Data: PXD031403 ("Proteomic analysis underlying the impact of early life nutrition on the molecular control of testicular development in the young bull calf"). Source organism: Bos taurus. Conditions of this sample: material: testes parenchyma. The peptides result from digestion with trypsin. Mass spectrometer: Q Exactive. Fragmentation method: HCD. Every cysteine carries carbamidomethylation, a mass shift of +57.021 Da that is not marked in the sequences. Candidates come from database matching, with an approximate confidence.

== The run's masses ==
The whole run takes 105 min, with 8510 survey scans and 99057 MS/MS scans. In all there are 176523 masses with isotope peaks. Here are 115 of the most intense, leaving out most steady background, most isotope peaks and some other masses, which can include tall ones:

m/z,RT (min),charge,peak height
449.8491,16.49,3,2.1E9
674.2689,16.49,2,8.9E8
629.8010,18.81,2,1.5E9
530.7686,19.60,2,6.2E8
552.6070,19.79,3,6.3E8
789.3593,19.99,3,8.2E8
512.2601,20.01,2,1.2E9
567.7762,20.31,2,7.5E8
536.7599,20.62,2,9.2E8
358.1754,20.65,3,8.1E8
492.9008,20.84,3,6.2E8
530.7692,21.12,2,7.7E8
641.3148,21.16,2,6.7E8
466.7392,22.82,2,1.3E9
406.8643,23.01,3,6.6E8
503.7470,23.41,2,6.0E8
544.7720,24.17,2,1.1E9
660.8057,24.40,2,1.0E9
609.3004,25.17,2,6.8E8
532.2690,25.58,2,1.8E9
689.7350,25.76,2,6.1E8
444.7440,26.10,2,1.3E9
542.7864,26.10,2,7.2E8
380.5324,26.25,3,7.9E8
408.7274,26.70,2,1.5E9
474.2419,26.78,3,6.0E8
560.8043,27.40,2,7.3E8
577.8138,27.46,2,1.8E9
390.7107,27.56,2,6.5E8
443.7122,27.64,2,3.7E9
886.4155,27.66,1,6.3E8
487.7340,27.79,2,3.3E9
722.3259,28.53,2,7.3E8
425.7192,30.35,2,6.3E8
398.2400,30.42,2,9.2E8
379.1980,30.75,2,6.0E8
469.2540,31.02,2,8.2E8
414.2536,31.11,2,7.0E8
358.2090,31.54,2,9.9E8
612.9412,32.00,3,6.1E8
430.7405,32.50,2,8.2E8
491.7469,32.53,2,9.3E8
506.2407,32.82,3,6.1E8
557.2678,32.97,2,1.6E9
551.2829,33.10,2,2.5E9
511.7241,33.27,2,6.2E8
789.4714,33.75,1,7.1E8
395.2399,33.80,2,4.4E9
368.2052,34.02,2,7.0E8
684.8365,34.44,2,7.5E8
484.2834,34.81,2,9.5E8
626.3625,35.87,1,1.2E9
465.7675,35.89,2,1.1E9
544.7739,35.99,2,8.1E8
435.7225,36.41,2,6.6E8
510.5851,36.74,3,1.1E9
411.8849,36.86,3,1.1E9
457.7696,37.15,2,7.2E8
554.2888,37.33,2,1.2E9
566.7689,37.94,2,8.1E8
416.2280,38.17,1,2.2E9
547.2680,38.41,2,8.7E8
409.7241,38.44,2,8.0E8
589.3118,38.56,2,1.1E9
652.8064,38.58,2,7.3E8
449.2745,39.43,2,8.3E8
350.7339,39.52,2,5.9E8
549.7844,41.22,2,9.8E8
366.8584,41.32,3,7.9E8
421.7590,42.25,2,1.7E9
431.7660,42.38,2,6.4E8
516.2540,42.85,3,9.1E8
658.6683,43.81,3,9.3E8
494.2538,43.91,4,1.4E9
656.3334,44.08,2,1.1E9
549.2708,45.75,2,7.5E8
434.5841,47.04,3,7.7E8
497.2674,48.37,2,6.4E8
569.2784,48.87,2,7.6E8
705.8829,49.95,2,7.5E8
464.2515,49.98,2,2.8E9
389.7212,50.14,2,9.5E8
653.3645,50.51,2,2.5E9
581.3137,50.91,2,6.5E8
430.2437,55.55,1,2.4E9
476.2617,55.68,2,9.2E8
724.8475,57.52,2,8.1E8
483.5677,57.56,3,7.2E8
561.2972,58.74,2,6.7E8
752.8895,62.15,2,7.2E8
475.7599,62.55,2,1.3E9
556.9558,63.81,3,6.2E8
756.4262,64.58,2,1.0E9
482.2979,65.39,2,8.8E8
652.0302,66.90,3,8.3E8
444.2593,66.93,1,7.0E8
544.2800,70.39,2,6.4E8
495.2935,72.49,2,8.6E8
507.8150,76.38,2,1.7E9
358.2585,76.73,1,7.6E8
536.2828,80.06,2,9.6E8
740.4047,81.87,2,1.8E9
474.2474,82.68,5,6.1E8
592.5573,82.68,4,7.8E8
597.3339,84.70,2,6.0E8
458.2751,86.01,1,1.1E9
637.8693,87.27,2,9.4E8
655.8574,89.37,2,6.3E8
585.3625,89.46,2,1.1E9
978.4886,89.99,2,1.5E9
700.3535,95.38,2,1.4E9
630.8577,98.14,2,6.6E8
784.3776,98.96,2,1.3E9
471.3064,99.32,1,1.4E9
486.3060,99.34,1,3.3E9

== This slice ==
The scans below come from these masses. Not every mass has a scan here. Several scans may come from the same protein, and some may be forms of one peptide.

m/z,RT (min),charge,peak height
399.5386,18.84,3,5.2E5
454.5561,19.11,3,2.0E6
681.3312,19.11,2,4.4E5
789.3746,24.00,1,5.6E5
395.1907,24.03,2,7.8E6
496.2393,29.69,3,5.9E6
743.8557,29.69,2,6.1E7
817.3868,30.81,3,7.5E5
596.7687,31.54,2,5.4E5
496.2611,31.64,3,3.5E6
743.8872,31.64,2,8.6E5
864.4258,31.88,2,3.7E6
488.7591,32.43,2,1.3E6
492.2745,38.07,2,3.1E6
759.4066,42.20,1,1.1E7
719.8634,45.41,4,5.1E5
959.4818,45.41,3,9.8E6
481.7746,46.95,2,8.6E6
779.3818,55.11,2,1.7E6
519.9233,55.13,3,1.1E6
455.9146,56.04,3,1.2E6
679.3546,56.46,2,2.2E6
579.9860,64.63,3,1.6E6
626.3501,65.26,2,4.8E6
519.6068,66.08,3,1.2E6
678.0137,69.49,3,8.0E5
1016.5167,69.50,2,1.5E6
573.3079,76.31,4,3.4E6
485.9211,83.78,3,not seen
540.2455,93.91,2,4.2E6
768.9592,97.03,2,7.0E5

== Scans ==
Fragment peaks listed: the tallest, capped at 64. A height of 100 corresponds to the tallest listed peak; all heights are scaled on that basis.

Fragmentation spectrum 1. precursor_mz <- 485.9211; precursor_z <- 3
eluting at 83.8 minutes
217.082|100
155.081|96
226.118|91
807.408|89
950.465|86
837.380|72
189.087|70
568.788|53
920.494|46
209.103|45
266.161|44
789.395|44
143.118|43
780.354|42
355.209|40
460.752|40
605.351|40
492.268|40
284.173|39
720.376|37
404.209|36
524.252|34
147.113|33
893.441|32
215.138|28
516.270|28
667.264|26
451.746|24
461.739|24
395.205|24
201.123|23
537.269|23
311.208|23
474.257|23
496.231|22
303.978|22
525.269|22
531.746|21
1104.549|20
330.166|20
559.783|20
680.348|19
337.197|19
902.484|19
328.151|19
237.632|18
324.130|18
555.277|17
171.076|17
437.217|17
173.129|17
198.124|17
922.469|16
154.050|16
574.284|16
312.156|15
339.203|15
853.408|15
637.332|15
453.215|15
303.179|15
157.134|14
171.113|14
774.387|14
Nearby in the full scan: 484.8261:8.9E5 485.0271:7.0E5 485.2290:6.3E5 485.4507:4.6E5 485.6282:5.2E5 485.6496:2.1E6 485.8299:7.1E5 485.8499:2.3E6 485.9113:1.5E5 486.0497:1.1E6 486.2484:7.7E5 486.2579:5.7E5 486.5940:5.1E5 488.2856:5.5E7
Peak labels: -
What it could be: no peptide assigned

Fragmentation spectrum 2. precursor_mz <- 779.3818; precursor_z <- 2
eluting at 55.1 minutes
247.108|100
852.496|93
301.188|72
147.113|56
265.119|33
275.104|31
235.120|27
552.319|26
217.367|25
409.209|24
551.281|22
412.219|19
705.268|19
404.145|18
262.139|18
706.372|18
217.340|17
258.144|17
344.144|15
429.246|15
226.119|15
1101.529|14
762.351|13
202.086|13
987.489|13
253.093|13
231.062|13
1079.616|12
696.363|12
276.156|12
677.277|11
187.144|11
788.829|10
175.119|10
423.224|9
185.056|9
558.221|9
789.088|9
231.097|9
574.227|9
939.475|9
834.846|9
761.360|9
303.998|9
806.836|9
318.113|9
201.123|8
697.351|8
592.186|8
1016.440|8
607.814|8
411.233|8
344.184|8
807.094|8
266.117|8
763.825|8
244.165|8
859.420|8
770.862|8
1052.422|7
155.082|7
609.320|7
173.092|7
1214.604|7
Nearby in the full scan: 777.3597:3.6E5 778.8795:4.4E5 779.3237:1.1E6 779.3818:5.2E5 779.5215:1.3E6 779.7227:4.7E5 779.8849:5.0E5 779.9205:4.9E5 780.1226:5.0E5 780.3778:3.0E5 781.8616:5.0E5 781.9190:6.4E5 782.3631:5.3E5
Peak labels: 147.113 -> y1; 276.156 -> y2; 423.224 -> y3; 609.320 -> y5; 706.372 -> y6; 987.489 -> y9; 1101.529 -> y10; 551.281 -> y10++; 1214.604 -> y11; 607.814 -> y11++; 231.062 -> b2; 344.144 -> b3; 258.144 -> y2-H2O; 770.862 -> precursor-NH3++
What it could be:
1. DDILNGSHPVSFEK [99%]

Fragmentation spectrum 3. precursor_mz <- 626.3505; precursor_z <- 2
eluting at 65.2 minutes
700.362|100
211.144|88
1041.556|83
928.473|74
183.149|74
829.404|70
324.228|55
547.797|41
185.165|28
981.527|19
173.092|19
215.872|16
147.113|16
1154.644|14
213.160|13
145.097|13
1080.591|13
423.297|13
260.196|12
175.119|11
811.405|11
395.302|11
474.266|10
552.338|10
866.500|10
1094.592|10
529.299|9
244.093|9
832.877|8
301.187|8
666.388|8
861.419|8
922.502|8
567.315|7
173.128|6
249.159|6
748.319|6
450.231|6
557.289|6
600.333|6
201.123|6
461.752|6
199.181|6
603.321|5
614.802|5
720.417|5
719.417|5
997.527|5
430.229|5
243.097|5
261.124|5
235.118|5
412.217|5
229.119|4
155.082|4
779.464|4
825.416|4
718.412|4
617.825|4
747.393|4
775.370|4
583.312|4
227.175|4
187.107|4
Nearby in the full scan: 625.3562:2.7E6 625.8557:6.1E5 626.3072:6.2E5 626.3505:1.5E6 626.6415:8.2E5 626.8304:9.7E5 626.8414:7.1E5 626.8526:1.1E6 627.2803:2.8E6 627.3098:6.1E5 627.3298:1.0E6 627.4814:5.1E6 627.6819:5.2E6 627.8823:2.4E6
Peak labels: 175.119 -> y1; 474.266 -> y4; 700.362 -> y6; 829.404 -> y7; 928.473 -> y8; 1041.556 -> y9; 1154.644 -> y10; 211.144 -> b2; 324.228 -> b3; 423.297 -> b4; 552.338 -> b5; 183.149 -> a2; 395.302 -> a4; 185.165 -> internal LV-CO; 199.181 -> internal LL-CO; 201.123 -> internal VE-CO; 213.160 -> internal LV; 227.175 -> internal LL; 229.119 -> internal VE
What it could be:
1. PLLVEPEGIER [99%]

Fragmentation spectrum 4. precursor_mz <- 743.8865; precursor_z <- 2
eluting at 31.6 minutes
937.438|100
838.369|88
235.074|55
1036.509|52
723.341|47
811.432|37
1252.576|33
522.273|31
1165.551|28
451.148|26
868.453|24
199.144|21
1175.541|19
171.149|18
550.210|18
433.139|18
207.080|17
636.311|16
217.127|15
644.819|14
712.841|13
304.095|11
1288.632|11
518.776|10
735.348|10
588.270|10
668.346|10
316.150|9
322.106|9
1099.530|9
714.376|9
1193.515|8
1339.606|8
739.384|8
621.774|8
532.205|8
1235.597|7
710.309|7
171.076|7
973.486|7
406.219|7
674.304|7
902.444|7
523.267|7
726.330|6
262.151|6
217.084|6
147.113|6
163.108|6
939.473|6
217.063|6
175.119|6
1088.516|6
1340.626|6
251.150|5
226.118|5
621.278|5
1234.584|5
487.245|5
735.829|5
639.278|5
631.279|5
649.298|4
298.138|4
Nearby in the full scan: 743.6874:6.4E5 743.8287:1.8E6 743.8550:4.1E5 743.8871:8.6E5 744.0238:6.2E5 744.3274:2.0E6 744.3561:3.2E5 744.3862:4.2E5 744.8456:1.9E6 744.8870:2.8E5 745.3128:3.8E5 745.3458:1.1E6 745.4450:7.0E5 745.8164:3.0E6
Peak labels: 147.113 -> y1; 668.346 -> y5; 739.384 -> y6; 902.444 -> y7; 973.486 -> y8; 487.245 -> y8++; 1088.516 -> y9; 1175.541 -> y10; 588.270 -> y10++; 1288.632 -> y11; 644.819 -> y11++; 199.144 -> b2; 636.311 -> y11-NH3++; 171.149 -> a2
What it could be:
1. VVLSDAYAHQQQK [99%]
Probable second peptide in the scan: M(+15.99)SSEVVDSNPYSR/2 at m/z 743.83, with 175.119 -> y1; 235.074 -> b2; 262.151 -> y2; 322.106 -> b3; 451.148 -> b4; 723.341 -> y6; 838.369 -> y7; 937.438 -> y8; 1036.509 -> y9; 1165.551 -> y10; 1252.576 -> y11; 1339.606 -> y12

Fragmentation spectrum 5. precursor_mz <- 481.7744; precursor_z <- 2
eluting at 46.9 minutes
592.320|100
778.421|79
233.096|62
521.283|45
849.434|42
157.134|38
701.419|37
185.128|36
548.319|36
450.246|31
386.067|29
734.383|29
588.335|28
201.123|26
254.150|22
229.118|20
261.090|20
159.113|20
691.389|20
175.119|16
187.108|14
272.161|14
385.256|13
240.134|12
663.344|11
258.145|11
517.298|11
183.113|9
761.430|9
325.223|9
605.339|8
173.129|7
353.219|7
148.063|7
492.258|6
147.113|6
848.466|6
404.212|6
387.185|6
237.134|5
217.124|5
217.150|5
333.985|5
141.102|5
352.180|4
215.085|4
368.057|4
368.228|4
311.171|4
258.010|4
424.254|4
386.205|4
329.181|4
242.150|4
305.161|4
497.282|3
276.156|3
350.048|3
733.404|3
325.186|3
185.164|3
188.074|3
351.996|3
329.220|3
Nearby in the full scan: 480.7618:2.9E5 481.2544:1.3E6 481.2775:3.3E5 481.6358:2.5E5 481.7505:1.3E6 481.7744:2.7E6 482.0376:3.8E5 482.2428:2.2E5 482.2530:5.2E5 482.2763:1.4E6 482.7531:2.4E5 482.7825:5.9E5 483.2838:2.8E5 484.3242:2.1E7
Peak labels: 175.119 -> y1; 450.246 -> y4; 521.283 -> y5; 592.320 -> y6; 691.389 -> y7; 778.421 -> y8; 185.128 -> b2; 272.161 -> b3; 305.161 -> y2-NH3; 254.150 -> b3-H2O; 353.219 -> b4-H2O; 424.254 -> b5-H2O; 157.134 -> a2; 159.113 -> internal SV-CO; 187.108 -> internal SV; 240.134 -> internal ASV-H2O; 242.150 -> internal VAA; 258.145 -> internal ASV; 329.181 -> internal ASVA
What it could be:
1. LASVAAGAFR [99%]
Probable second peptide in the scan: LDADYPLR/2 at m/z 481.75, with 229.118 -> b2; 385.256 -> y3; 548.319 -> y4; 663.344 -> y5; 734.383 -> y6

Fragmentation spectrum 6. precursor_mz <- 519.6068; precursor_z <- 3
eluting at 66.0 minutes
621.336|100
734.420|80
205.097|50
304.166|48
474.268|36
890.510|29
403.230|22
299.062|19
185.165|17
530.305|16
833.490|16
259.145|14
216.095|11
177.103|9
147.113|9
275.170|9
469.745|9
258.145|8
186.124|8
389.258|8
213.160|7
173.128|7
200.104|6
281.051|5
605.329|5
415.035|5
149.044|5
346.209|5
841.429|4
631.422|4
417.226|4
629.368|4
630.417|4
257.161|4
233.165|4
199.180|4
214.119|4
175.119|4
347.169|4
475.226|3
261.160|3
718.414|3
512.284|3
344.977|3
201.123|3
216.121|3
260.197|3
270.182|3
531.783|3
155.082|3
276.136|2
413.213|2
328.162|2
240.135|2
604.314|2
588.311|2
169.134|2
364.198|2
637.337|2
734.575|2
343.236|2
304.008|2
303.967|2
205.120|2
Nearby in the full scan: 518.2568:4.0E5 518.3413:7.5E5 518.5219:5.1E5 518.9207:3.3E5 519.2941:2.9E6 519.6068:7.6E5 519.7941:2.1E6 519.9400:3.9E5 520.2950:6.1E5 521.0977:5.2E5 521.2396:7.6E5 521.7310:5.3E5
Peak labels: 175.119 -> y1; 417.226 -> y3; 530.305 -> y4; 629.368 -> y5; 214.119 -> b2; 413.213 -> b4; 512.284 -> b5; 186.124 -> a2; 257.161 -> a3
What it could be:
1. NVAQVAEDTVLQNR [90%]
Probable second peptide in the scan: FGVIFAGAQK/2 at m/z 519.29, with 147.113 -> y1; 205.097 -> b2; 275.170 -> y2; 304.166 -> b3; 346.209 -> y3; 403.230 -> y4; 474.268 -> y5; 621.336 -> y6; 734.420 -> y7; 833.490 -> y8; 890.510 -> y9

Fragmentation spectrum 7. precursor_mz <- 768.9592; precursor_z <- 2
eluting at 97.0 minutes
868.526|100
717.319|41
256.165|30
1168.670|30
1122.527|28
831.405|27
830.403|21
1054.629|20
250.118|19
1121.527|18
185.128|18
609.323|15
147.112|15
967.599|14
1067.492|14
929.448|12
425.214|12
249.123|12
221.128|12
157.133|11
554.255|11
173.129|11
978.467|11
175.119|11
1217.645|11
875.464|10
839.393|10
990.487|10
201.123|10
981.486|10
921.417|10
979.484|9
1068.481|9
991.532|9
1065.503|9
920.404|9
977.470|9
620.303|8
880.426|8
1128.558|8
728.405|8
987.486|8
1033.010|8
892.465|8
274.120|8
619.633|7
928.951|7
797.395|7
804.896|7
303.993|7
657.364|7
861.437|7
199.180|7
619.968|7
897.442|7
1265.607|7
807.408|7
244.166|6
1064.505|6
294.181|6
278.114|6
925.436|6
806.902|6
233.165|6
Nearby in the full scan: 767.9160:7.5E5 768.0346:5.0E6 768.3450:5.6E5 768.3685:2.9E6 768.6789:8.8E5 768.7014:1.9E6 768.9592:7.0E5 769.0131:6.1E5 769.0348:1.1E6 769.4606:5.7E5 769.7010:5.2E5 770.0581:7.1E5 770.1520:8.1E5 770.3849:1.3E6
Peak labels: 175.119 -> y1; 868.526 -> y7; 967.599 -> y8; 1054.629 -> y9; 1168.670 -> y10; 185.128 -> b2; 256.165 -> b3; 157.133 -> a2
What it could be:
1. ALALNSVPLQLELR [99%]
Probable second peptide in the scan: NYQEAKDAFLGSFLYEYSR/3 at m/z 767.70, with 278.114 -> b2; 425.214 -> y3; 554.255 -> y4; 717.319 -> y5; 830.403 -> y6; 977.470 -> y7; 1064.505 -> y8; 1121.527 -> y9

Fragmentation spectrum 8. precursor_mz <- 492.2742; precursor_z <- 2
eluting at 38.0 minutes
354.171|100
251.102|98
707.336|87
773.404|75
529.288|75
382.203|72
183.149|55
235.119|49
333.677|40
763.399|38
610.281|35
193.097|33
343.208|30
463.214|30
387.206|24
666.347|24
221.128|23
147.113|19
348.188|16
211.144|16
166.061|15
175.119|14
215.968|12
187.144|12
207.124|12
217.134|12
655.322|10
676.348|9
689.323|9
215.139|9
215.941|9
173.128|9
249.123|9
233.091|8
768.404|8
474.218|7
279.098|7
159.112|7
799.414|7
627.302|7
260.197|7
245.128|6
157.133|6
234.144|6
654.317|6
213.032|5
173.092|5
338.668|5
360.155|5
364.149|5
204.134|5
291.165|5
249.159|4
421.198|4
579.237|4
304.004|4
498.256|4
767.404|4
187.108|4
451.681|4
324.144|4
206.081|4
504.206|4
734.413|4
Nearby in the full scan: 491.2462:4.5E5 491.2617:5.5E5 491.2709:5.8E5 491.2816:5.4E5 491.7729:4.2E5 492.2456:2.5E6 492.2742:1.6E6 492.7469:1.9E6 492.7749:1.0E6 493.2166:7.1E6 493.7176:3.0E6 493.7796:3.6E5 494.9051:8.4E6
Peak labels: -
What it could be: no reliable match

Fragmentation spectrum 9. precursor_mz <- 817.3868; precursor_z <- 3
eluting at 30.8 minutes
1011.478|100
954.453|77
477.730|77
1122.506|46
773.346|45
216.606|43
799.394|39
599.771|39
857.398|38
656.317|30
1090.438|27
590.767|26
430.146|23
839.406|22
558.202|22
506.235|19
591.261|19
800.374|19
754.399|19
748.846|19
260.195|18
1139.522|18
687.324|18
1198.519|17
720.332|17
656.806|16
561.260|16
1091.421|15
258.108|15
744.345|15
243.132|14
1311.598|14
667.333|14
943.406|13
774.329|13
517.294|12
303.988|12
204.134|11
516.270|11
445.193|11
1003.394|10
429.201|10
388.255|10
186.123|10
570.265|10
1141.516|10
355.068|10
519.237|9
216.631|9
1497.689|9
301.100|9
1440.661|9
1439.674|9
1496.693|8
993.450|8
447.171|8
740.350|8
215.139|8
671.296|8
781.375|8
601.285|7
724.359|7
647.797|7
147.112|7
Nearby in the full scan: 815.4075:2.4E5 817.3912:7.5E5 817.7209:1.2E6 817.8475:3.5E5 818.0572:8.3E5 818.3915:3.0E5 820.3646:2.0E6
Peak labels: -
What it could be: unknown

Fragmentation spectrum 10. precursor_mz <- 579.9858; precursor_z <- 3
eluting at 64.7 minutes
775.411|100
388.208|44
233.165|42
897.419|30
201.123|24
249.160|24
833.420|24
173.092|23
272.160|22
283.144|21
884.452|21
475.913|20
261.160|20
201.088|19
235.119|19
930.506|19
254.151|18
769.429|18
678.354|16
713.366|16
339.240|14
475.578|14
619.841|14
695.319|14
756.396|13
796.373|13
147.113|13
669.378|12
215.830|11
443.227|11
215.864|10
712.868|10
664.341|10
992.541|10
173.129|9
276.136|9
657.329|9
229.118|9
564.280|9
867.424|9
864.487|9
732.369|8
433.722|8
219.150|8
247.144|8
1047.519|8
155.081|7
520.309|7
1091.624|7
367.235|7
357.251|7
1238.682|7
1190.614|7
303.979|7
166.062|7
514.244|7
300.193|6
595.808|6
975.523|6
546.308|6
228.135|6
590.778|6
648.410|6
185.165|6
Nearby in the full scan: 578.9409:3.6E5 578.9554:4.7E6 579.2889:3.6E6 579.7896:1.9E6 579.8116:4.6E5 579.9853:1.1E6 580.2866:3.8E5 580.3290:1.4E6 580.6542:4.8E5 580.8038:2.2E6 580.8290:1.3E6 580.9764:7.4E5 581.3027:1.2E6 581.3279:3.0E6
Peak labels: 147.113 -> y1; 520.309 -> y4; 648.410 -> y5; 864.487 -> y7; 992.541 -> y8; 1091.624 -> y9; 546.308 -> y9++; 1238.682 -> y10; 619.841 -> y10++; 669.378 -> y11++; 769.429 -> y13++; 201.088 -> b2; 975.523 -> b9; 173.092 -> a2
What it could be:
1. AESLVFVQTDKPIYK [99%]

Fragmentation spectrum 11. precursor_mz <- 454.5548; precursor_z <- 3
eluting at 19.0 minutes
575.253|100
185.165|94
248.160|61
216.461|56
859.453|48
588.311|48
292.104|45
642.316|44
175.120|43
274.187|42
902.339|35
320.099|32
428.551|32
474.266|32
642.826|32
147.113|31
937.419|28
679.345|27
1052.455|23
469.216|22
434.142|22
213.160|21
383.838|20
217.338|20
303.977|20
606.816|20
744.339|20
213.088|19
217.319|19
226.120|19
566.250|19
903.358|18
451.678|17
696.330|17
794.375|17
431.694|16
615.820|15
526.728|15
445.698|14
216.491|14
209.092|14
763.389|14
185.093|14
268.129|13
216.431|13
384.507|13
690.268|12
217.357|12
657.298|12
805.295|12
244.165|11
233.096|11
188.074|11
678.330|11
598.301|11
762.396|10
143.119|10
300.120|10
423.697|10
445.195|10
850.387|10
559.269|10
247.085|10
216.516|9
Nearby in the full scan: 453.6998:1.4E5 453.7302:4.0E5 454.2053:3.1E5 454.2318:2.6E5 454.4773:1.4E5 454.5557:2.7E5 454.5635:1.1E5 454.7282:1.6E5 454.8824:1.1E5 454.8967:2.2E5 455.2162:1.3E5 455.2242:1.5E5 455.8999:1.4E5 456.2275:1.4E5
Peak labels: 147.113 -> y1; 248.160 -> y2; 850.387 -> y7; 937.419 -> y8; 469.216 -> y8++; 1052.455 -> y9; 526.728 -> y9++; 575.253 -> y10++; 383.838 -> y10+++; 213.160 -> b2; 566.250 -> y10-H2O++; 185.165 -> a2; 300.120 -> internal PDS
What it could be:
1. VLPDSSEDRDTK [99%]

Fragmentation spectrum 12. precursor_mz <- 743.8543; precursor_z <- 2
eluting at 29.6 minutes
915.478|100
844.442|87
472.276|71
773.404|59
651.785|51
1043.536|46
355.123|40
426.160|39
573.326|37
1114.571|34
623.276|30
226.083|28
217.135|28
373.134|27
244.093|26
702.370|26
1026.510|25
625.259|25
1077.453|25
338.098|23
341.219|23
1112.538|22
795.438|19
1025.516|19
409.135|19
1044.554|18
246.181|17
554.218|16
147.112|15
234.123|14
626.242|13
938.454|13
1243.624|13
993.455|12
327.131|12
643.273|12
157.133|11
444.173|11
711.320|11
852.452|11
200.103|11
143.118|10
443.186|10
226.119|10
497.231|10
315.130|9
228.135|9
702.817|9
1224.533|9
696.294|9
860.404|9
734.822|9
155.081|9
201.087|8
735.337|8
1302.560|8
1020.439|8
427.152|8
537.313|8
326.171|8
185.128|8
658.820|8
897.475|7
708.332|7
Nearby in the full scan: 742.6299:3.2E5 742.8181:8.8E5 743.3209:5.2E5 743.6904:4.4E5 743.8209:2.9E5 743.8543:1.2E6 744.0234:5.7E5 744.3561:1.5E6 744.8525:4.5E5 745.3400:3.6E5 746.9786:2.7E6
Peak labels: 147.112 -> y1; 246.181 -> y2; 472.276 -> y4; 573.326 -> y5; 702.370 -> y6; 773.404 -> y7; 844.442 -> y8; 915.478 -> y9; 1043.536 -> y10; 1114.571 -> y11; 1243.624 -> y12; 244.093 -> b2; 373.134 -> b3; 444.173 -> b4; 643.273 -> b6; 897.475 -> y9-H2O; 1026.510 -> y10-NH3; 226.083 -> b2-H2O; 355.123 -> b3-H2O; 426.160 -> b4-H2O; 554.218 -> b5-H2O; 625.259 -> b6-H2O; 626.242 -> b6-NH3; 696.294 -> b7-H2O; 735.337 -> precursor-NH3++; 200.103 -> internal AQ; 201.087 -> internal EA; 315.130 -> internal NEA; 326.171 -> internal PEV; 443.186 -> internal NEAQ
What it could be:
1. ENEAQAAAETPEVK [99%]

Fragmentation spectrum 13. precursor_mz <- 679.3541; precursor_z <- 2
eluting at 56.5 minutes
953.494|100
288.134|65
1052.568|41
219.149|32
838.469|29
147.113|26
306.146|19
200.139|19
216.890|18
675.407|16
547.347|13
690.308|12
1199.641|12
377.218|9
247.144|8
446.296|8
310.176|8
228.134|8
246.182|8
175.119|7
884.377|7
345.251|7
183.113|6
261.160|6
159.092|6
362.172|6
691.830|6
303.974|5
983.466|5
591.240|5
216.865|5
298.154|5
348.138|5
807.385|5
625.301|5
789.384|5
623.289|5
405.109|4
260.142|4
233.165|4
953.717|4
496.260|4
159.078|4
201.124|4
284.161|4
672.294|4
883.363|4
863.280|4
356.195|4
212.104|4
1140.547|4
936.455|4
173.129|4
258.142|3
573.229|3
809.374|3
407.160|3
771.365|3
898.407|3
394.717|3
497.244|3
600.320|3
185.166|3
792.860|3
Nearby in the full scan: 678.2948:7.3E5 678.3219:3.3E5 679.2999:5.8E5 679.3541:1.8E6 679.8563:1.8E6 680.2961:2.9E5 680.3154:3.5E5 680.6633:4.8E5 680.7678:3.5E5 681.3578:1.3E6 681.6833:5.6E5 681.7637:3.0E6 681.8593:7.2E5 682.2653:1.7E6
Peak labels: 147.113 -> y1; 246.182 -> y2; 345.251 -> y3; 446.296 -> y4; 547.347 -> y5; 675.407 -> y6; 838.469 -> y7; 953.494 -> y8; 1052.568 -> y9; 1199.641 -> y10; 600.320 -> y10++; 159.078 -> b2; 306.146 -> b3; 288.134 -> b3-H2O; 173.129 -> internal TV-CO; 183.113 -> internal TV-H2O; 201.124 -> internal TV; 219.149 -> internal FV-CO; 247.144 -> internal FV; 362.172 -> internal FVD; 407.160 -> internal DYQ
What it could be:
1. GTFVDYQTTVVK [99%]

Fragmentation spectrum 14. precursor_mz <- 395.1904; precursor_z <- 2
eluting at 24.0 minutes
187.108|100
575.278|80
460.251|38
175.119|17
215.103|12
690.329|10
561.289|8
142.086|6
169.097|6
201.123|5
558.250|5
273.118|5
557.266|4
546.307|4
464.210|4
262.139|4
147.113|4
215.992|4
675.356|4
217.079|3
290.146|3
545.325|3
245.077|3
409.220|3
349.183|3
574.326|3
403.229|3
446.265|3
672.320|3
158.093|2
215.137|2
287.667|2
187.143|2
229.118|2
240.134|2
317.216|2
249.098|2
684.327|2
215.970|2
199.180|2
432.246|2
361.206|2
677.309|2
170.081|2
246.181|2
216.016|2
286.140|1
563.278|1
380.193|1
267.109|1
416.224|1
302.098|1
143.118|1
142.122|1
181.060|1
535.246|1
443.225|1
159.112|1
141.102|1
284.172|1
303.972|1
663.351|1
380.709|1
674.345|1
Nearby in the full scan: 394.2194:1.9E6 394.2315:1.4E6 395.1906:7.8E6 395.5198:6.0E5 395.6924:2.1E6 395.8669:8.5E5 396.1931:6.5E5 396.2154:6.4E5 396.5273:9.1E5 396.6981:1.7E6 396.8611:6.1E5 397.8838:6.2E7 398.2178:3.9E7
Peak labels: 175.119 -> y1; 290.146 -> y2; 403.229 -> y3; 460.251 -> y4; 575.278 -> y5; 674.345 -> y6; 215.103 -> b2; 158.093 -> y1-NH3; 273.118 -> y2-NH3; 443.225 -> y4-NH3; 557.266 -> y5-H2O; 558.250 -> y5-NH3; 187.108 -> a2; 201.123 -> internal LD-CO; 229.118 -> internal LD; 286.140 -> internal DGL
What it could be:
1. DVDGLDR [99%]

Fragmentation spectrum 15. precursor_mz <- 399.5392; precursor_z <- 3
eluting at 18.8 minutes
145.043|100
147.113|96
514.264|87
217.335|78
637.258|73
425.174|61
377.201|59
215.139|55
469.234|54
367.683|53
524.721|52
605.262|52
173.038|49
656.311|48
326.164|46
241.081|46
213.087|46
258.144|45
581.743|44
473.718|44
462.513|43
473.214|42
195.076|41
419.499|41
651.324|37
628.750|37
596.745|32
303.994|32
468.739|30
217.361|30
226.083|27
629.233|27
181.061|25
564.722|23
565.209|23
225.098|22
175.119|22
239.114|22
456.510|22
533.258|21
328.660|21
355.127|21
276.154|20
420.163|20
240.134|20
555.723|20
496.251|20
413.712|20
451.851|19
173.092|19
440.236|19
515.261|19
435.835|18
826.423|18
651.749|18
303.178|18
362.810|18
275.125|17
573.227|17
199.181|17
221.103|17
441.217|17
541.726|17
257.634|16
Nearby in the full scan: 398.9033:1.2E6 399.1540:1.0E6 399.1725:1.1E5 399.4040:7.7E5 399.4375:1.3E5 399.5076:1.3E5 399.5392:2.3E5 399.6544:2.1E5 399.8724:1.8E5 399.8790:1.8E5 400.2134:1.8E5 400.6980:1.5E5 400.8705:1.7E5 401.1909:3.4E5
Peak labels: 175.119 -> y1; 303.178 -> y2; 440.236 -> y3; 656.311 -> y5; 328.660 -> y5++; 826.423 -> y7; 413.712 -> y7++; 468.739 -> y8-H2O++; 469.234 -> y8-NH3++; 533.258 -> y9-H2O++; 215.139 -> a2
What it could be:
1. LEQGLSEHQR [90%]

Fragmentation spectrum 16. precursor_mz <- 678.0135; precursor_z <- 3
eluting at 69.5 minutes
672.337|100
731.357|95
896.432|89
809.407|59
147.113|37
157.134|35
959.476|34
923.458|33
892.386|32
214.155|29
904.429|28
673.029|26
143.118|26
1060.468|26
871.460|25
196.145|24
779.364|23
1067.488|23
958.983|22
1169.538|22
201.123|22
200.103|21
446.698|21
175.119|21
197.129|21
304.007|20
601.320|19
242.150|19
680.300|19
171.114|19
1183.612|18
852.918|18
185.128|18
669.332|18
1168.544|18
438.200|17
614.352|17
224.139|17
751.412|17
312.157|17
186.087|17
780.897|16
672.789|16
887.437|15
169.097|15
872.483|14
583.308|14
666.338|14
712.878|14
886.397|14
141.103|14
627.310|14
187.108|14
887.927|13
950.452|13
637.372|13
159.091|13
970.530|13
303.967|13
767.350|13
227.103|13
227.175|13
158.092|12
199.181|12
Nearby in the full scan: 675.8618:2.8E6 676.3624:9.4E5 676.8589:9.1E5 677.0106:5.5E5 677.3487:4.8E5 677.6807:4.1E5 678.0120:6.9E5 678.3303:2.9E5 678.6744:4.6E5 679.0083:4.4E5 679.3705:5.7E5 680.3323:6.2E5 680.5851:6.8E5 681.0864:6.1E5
Peak labels: 147.113 -> y1; 601.320 -> y5; 904.429 -> y8; 1067.488 -> y9; 1168.544 -> y10; 637.372 -> b6; 751.412 -> b7; 583.308 -> y5-H2O; 672.337 -> precursor-NH3+++; 1169.538 -> y10 M+1
What it could be:
1. QNVPVVNITYDSTPEEVK [90%]

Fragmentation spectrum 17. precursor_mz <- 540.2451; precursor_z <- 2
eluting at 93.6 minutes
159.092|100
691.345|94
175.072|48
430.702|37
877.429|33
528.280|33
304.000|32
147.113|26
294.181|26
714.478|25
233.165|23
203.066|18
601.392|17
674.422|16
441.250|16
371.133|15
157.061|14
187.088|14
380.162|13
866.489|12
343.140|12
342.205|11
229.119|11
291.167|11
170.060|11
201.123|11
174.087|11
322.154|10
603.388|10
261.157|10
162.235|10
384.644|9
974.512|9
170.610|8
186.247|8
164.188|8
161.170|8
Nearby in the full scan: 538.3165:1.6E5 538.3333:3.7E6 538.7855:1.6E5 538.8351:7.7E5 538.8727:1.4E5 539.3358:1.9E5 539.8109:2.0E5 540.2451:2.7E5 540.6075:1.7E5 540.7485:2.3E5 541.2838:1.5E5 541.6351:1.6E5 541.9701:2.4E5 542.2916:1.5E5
Peak labels: 147.113 -> y1; 294.181 -> y2; 441.250 -> y3; 528.280 -> y4; 691.345 -> y5; 877.429 -> y6; 203.066 -> b2; 430.702 -> y6-NH3++; 371.133 -> b3-H2O; 175.072 -> a2; 159.092 -> imm W
What it could be:
1. DSWYSFFK [99%]

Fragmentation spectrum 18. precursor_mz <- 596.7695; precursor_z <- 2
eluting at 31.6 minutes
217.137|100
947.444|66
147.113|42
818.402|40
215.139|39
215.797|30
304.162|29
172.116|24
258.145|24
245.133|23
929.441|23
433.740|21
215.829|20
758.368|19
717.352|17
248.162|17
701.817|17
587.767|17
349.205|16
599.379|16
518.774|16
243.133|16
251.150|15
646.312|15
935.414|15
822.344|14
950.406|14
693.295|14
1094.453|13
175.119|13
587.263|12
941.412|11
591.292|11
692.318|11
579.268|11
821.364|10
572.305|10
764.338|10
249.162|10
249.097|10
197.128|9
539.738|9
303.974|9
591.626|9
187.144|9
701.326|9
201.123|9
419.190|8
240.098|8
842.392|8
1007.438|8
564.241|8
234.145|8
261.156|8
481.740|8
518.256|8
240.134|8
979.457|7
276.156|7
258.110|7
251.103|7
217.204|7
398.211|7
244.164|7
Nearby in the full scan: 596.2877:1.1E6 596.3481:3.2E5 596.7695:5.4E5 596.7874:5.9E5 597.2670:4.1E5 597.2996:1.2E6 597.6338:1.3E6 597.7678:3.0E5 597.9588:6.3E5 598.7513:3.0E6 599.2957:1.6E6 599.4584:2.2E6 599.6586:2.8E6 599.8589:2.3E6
Peak labels: 147.113 -> y1; 261.156 -> y3; 398.211 -> y4; 692.318 -> y6; 821.364 -> y7; 950.406 -> y8; 243.133 -> b2; 215.139 -> a2; 587.767 -> precursor-H2O++
What it could be:
1. ELEEYMHGGK [99%]

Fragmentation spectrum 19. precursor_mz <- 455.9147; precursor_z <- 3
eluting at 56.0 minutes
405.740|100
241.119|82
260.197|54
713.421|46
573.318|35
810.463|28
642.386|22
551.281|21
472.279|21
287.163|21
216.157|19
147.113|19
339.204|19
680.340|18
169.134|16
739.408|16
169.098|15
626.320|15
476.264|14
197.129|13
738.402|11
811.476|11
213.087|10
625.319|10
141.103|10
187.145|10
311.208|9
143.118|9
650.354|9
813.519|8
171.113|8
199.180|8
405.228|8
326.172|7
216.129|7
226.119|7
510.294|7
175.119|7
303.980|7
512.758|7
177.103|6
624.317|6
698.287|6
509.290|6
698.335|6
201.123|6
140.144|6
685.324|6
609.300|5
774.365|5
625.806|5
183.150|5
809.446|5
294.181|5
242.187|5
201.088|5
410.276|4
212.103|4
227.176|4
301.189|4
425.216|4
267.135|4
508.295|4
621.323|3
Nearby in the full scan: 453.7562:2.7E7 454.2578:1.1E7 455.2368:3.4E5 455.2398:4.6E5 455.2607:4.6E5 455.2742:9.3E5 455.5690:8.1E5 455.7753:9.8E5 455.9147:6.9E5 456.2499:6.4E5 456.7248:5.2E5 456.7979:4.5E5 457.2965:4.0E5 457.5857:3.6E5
Peak labels: 175.119 -> y1; 405.228 -> y3; 476.264 -> y4; 573.318 -> y5; 287.163 -> y5++; 472.279 -> y9++; 212.103 -> b4++; 609.300 -> b6; 680.340 -> b7; 625.319 -> y12-NH3++; 201.123 -> a2
What it could be:
1. VEHGSVALPAVMR [99%]

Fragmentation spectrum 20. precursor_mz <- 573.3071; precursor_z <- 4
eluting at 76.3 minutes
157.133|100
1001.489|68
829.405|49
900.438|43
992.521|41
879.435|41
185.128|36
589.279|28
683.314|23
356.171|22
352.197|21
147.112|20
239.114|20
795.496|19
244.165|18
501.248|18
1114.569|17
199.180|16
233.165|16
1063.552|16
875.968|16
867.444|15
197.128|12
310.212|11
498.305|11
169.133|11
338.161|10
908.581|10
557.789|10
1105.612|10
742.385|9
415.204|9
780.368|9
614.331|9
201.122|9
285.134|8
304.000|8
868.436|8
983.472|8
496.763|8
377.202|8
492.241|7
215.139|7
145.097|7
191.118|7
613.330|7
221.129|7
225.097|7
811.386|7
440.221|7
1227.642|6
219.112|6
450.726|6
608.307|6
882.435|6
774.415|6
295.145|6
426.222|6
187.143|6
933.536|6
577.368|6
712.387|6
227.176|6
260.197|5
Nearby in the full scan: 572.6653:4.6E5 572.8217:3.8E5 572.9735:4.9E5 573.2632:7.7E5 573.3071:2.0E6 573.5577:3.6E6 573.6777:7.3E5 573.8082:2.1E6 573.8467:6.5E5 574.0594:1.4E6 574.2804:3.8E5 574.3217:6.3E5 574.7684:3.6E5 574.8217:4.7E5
Peak labels: 147.112 -> y1; 260.197 -> y2; 498.305 -> y4; 613.330 -> y5; 742.385 -> y6; 829.405 -> y7; 415.204 -> y7++; 900.438 -> y8; 450.726 -> y8++; 1001.489 -> y9; 501.248 -> y9++; 1114.569 -> y10; 557.789 -> y10++; 1227.642 -> y11; 614.331 -> y11++; 712.387 -> y13++; 875.968 -> y16++; 185.128 -> b2; 867.444 -> b8; 1063.552 -> b10; 811.386 -> y7-H2O; 882.435 -> y8-H2O; 983.472 -> y9-H2O; 492.241 -> y9-H2O++; 157.133 -> a2; 169.133 -> internal PV-CO; 187.143 -> internal IT-CO; 191.118 -> internal AF-CO; 197.128 -> internal PV; 199.180 -> internal LI-CO; 215.139 -> internal IT; 219.112 -> internal AF; 227.176 -> internal LI; 239.114 -> internal HT; 285.134 -> internal FH; 310.212 -> internal PVL; 352.197 -> internal HTL; 356.171 -> internal AFH
What it could be:
1. ALAFHPTEPVLITASEDHTLK [99%]

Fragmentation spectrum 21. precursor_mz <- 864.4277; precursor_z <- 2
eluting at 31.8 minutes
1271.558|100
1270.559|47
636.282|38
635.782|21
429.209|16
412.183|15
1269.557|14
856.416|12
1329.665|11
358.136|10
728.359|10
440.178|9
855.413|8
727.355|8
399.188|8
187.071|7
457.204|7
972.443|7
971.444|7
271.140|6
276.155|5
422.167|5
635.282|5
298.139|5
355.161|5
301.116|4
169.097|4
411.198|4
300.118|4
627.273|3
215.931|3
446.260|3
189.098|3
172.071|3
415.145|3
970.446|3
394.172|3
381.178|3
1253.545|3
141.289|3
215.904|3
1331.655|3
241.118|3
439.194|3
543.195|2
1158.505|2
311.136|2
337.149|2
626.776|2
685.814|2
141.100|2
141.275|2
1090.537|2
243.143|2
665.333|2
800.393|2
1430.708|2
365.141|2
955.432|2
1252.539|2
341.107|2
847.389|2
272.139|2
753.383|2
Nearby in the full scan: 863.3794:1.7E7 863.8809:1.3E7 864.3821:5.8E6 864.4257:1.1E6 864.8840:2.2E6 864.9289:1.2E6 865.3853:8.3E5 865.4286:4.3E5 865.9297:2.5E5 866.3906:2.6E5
Peak labels: 276.155 -> y2; 446.260 -> y4; 1090.537 -> y10; 1329.665 -> y13; 665.333 -> y13++; 1430.708 -> y14; 169.097 -> b2; 298.139 -> b3; 399.188 -> b4; 381.178 -> b4-H2O; 141.100 -> a2; 855.413 -> precursor-H2O++
What it could be:
1. PAETPAANSDQTVAVKE [75%]

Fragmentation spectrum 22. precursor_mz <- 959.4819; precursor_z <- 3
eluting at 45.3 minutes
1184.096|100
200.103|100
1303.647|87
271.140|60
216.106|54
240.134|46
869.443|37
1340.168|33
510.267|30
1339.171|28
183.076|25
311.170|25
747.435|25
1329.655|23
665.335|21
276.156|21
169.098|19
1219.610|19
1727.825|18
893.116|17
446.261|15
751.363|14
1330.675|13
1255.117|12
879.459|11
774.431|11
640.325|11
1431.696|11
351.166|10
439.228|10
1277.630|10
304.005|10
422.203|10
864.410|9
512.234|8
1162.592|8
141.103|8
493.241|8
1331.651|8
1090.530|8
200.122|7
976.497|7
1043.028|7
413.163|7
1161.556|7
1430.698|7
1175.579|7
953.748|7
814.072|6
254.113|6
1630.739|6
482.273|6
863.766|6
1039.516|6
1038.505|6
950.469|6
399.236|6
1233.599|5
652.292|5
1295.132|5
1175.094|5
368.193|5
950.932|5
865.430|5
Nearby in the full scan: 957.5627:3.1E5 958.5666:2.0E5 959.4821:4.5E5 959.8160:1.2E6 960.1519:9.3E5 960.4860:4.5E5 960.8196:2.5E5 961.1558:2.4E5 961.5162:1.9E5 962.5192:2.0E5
Peak labels: 276.156 -> y2; 446.261 -> y4; 774.431 -> y7; 976.497 -> y9; 1090.530 -> y10; 1161.556 -> y11; 1329.655 -> y13; 665.335 -> y13++; 1430.698 -> y14; 1727.825 -> y17; 864.410 -> y17++; 1184.096 -> y23++; 1219.610 -> y24++; 1255.117 -> y25++; 1303.647 -> y26++; 1339.171 -> y27++; 893.116 -> y27+++; 200.103 -> b2; 271.140 -> b3; 368.193 -> b4; 439.228 -> b5; 510.267 -> b6; 1175.094 -> y23-H2O++; 1175.579 -> y23-NH3++; 1295.132 -> y26-NH3++; 1330.675 -> y27-NH3++; 183.076 -> b2-NH3; 254.113 -> b3-NH3; 351.166 -> b4-NH3; 422.203 -> b5-NH3; 493.241 -> b6-NH3; 482.273 -> a6; 141.103 -> internal AP-CO; 169.098 -> internal AP; 240.134 -> internal APA; 311.170 -> internal APAA; 413.163 -> internal PADE; 512.234 -> internal PADEV; 640.325 -> internal PADEVK; 1431.696 -> y14 M+1
What it could be:
1. AQAPAAPADEVKPAETPAANSDQTVAVKE [99%]

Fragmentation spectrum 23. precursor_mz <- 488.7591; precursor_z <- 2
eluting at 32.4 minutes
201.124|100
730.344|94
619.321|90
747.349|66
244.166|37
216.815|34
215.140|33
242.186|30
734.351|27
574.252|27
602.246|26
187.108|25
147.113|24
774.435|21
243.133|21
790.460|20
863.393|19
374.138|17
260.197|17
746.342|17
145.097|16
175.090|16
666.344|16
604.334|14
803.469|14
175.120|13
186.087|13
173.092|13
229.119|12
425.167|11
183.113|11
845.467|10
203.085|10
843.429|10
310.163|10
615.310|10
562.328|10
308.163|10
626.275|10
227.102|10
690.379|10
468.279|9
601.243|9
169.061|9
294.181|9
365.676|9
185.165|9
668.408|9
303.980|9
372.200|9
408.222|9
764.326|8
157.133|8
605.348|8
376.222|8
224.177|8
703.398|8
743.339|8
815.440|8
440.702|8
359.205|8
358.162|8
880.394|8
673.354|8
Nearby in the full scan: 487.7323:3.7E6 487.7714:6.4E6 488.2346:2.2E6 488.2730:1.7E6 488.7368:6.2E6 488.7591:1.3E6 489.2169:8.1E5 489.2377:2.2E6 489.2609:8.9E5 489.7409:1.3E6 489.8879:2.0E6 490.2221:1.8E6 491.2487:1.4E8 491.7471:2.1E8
Peak labels: 147.113 -> y1; 260.197 -> y2; 604.334 -> y5; 703.398 -> y6; 774.435 -> y7; 845.467 -> y8; 203.085 -> b2; 242.186 -> y2-H2O; 175.090 -> a2
What it could be:
1. MAAVESQLK [90%]

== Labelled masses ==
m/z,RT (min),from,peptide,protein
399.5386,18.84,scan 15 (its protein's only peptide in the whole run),LEQGLSEHQR,LRSAM1 (rests on one peptide)
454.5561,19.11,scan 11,VLPDSSEDRDTK,STRN
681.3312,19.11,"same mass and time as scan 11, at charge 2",VLPDSSEDRDTK,STRN
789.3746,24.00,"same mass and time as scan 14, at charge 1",DVDGLDR,CTNNA1
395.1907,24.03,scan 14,DVDGLDR,CTNNA1
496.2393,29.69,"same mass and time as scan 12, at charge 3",ENEAQAAAETPEVK,BASP1
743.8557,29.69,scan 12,ENEAQAAAETPEVK,BASP1
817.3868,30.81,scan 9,no label,-
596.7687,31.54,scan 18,ELEEYMHGGK,PHAX
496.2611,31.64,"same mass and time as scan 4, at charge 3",VVLSDAYAHQQQK,TRADD
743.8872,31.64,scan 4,VVLSDAYAHQQQK,TRADD
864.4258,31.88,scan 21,PAETPAANSDQTVAVKE (uncertain),"BASP1, if the peptide is right"
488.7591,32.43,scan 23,MAAVESQLK,TLN2
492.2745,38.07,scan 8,no label,-
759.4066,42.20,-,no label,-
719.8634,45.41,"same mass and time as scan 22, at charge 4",AQAPAAPADEVKPAETPAANSDQTVAVKE,BASP1
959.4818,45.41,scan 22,AQAPAAPADEVKPAETPAANSDQTVAVKE,BASP1
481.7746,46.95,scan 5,LASVAAGAFR,LRG1
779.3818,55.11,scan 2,DDILNGSHPVSFEK,TLN2
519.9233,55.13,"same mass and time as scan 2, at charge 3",DDILNGSHPVSFEK,TLN2
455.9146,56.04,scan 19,VEHGSVALPAVMR,TLN2
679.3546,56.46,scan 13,GTFVDYQTTVVK,TLN2
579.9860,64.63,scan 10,AESLVFVQTDKPIYK,Pregnancy zone protein (F1MJK3)
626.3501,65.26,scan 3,PLLVEPEGIER,Pregnancy zone protein (F1MJK3)
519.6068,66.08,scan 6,NVAQVAEDTVLQNR,TLN2
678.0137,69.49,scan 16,QNVPVVNITYDSTPEEVK,EPS8
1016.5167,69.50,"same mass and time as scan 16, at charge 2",QNVPVVNITYDSTPEEVK,EPS8
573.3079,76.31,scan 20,ALAFHPTEPVLITASEDHTLK,STRN
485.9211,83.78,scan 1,no label,-
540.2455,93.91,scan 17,DSWYSFFK,SAA4
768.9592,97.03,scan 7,ALALNSVPLQLELR,TRADD

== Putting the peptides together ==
- Scans 2, 6, 13, 19 and 23: 5 peptides of Talin 2 (TLN2, F1MQI1). These scans cover residues 223-236, 445-457, 691-704, 1071-1079 and 1860-1871 of its 2553 residues.
- Scans 3 and 10: 2 peptides of Pregnancy zone protein (LOC506828, F1MJK3). These scans cover residues 120-134 and 917-927 of its 1491 residues.
- Scans 4 and 7: 2 peptides of Tumor necrosis factor receptor type 1-associated DEATH domain protein (TRADD, Q2KI74). These scans cover residues 26-38 and 106-119 of its 312 residues.
- Scans 11 and 20: 2 peptides of Striatin (STRN, A0A3Q1MGW7). These scans cover residues 271-282 and 497-517 of its 809 residues.
- Scans 12 and 22: 2 peptides of Brain acid soluble protein 1 (BASP1, P80724). These scans cover residues 39-52 and 199-227 of its 227 residues. Scan 21 may belong here too.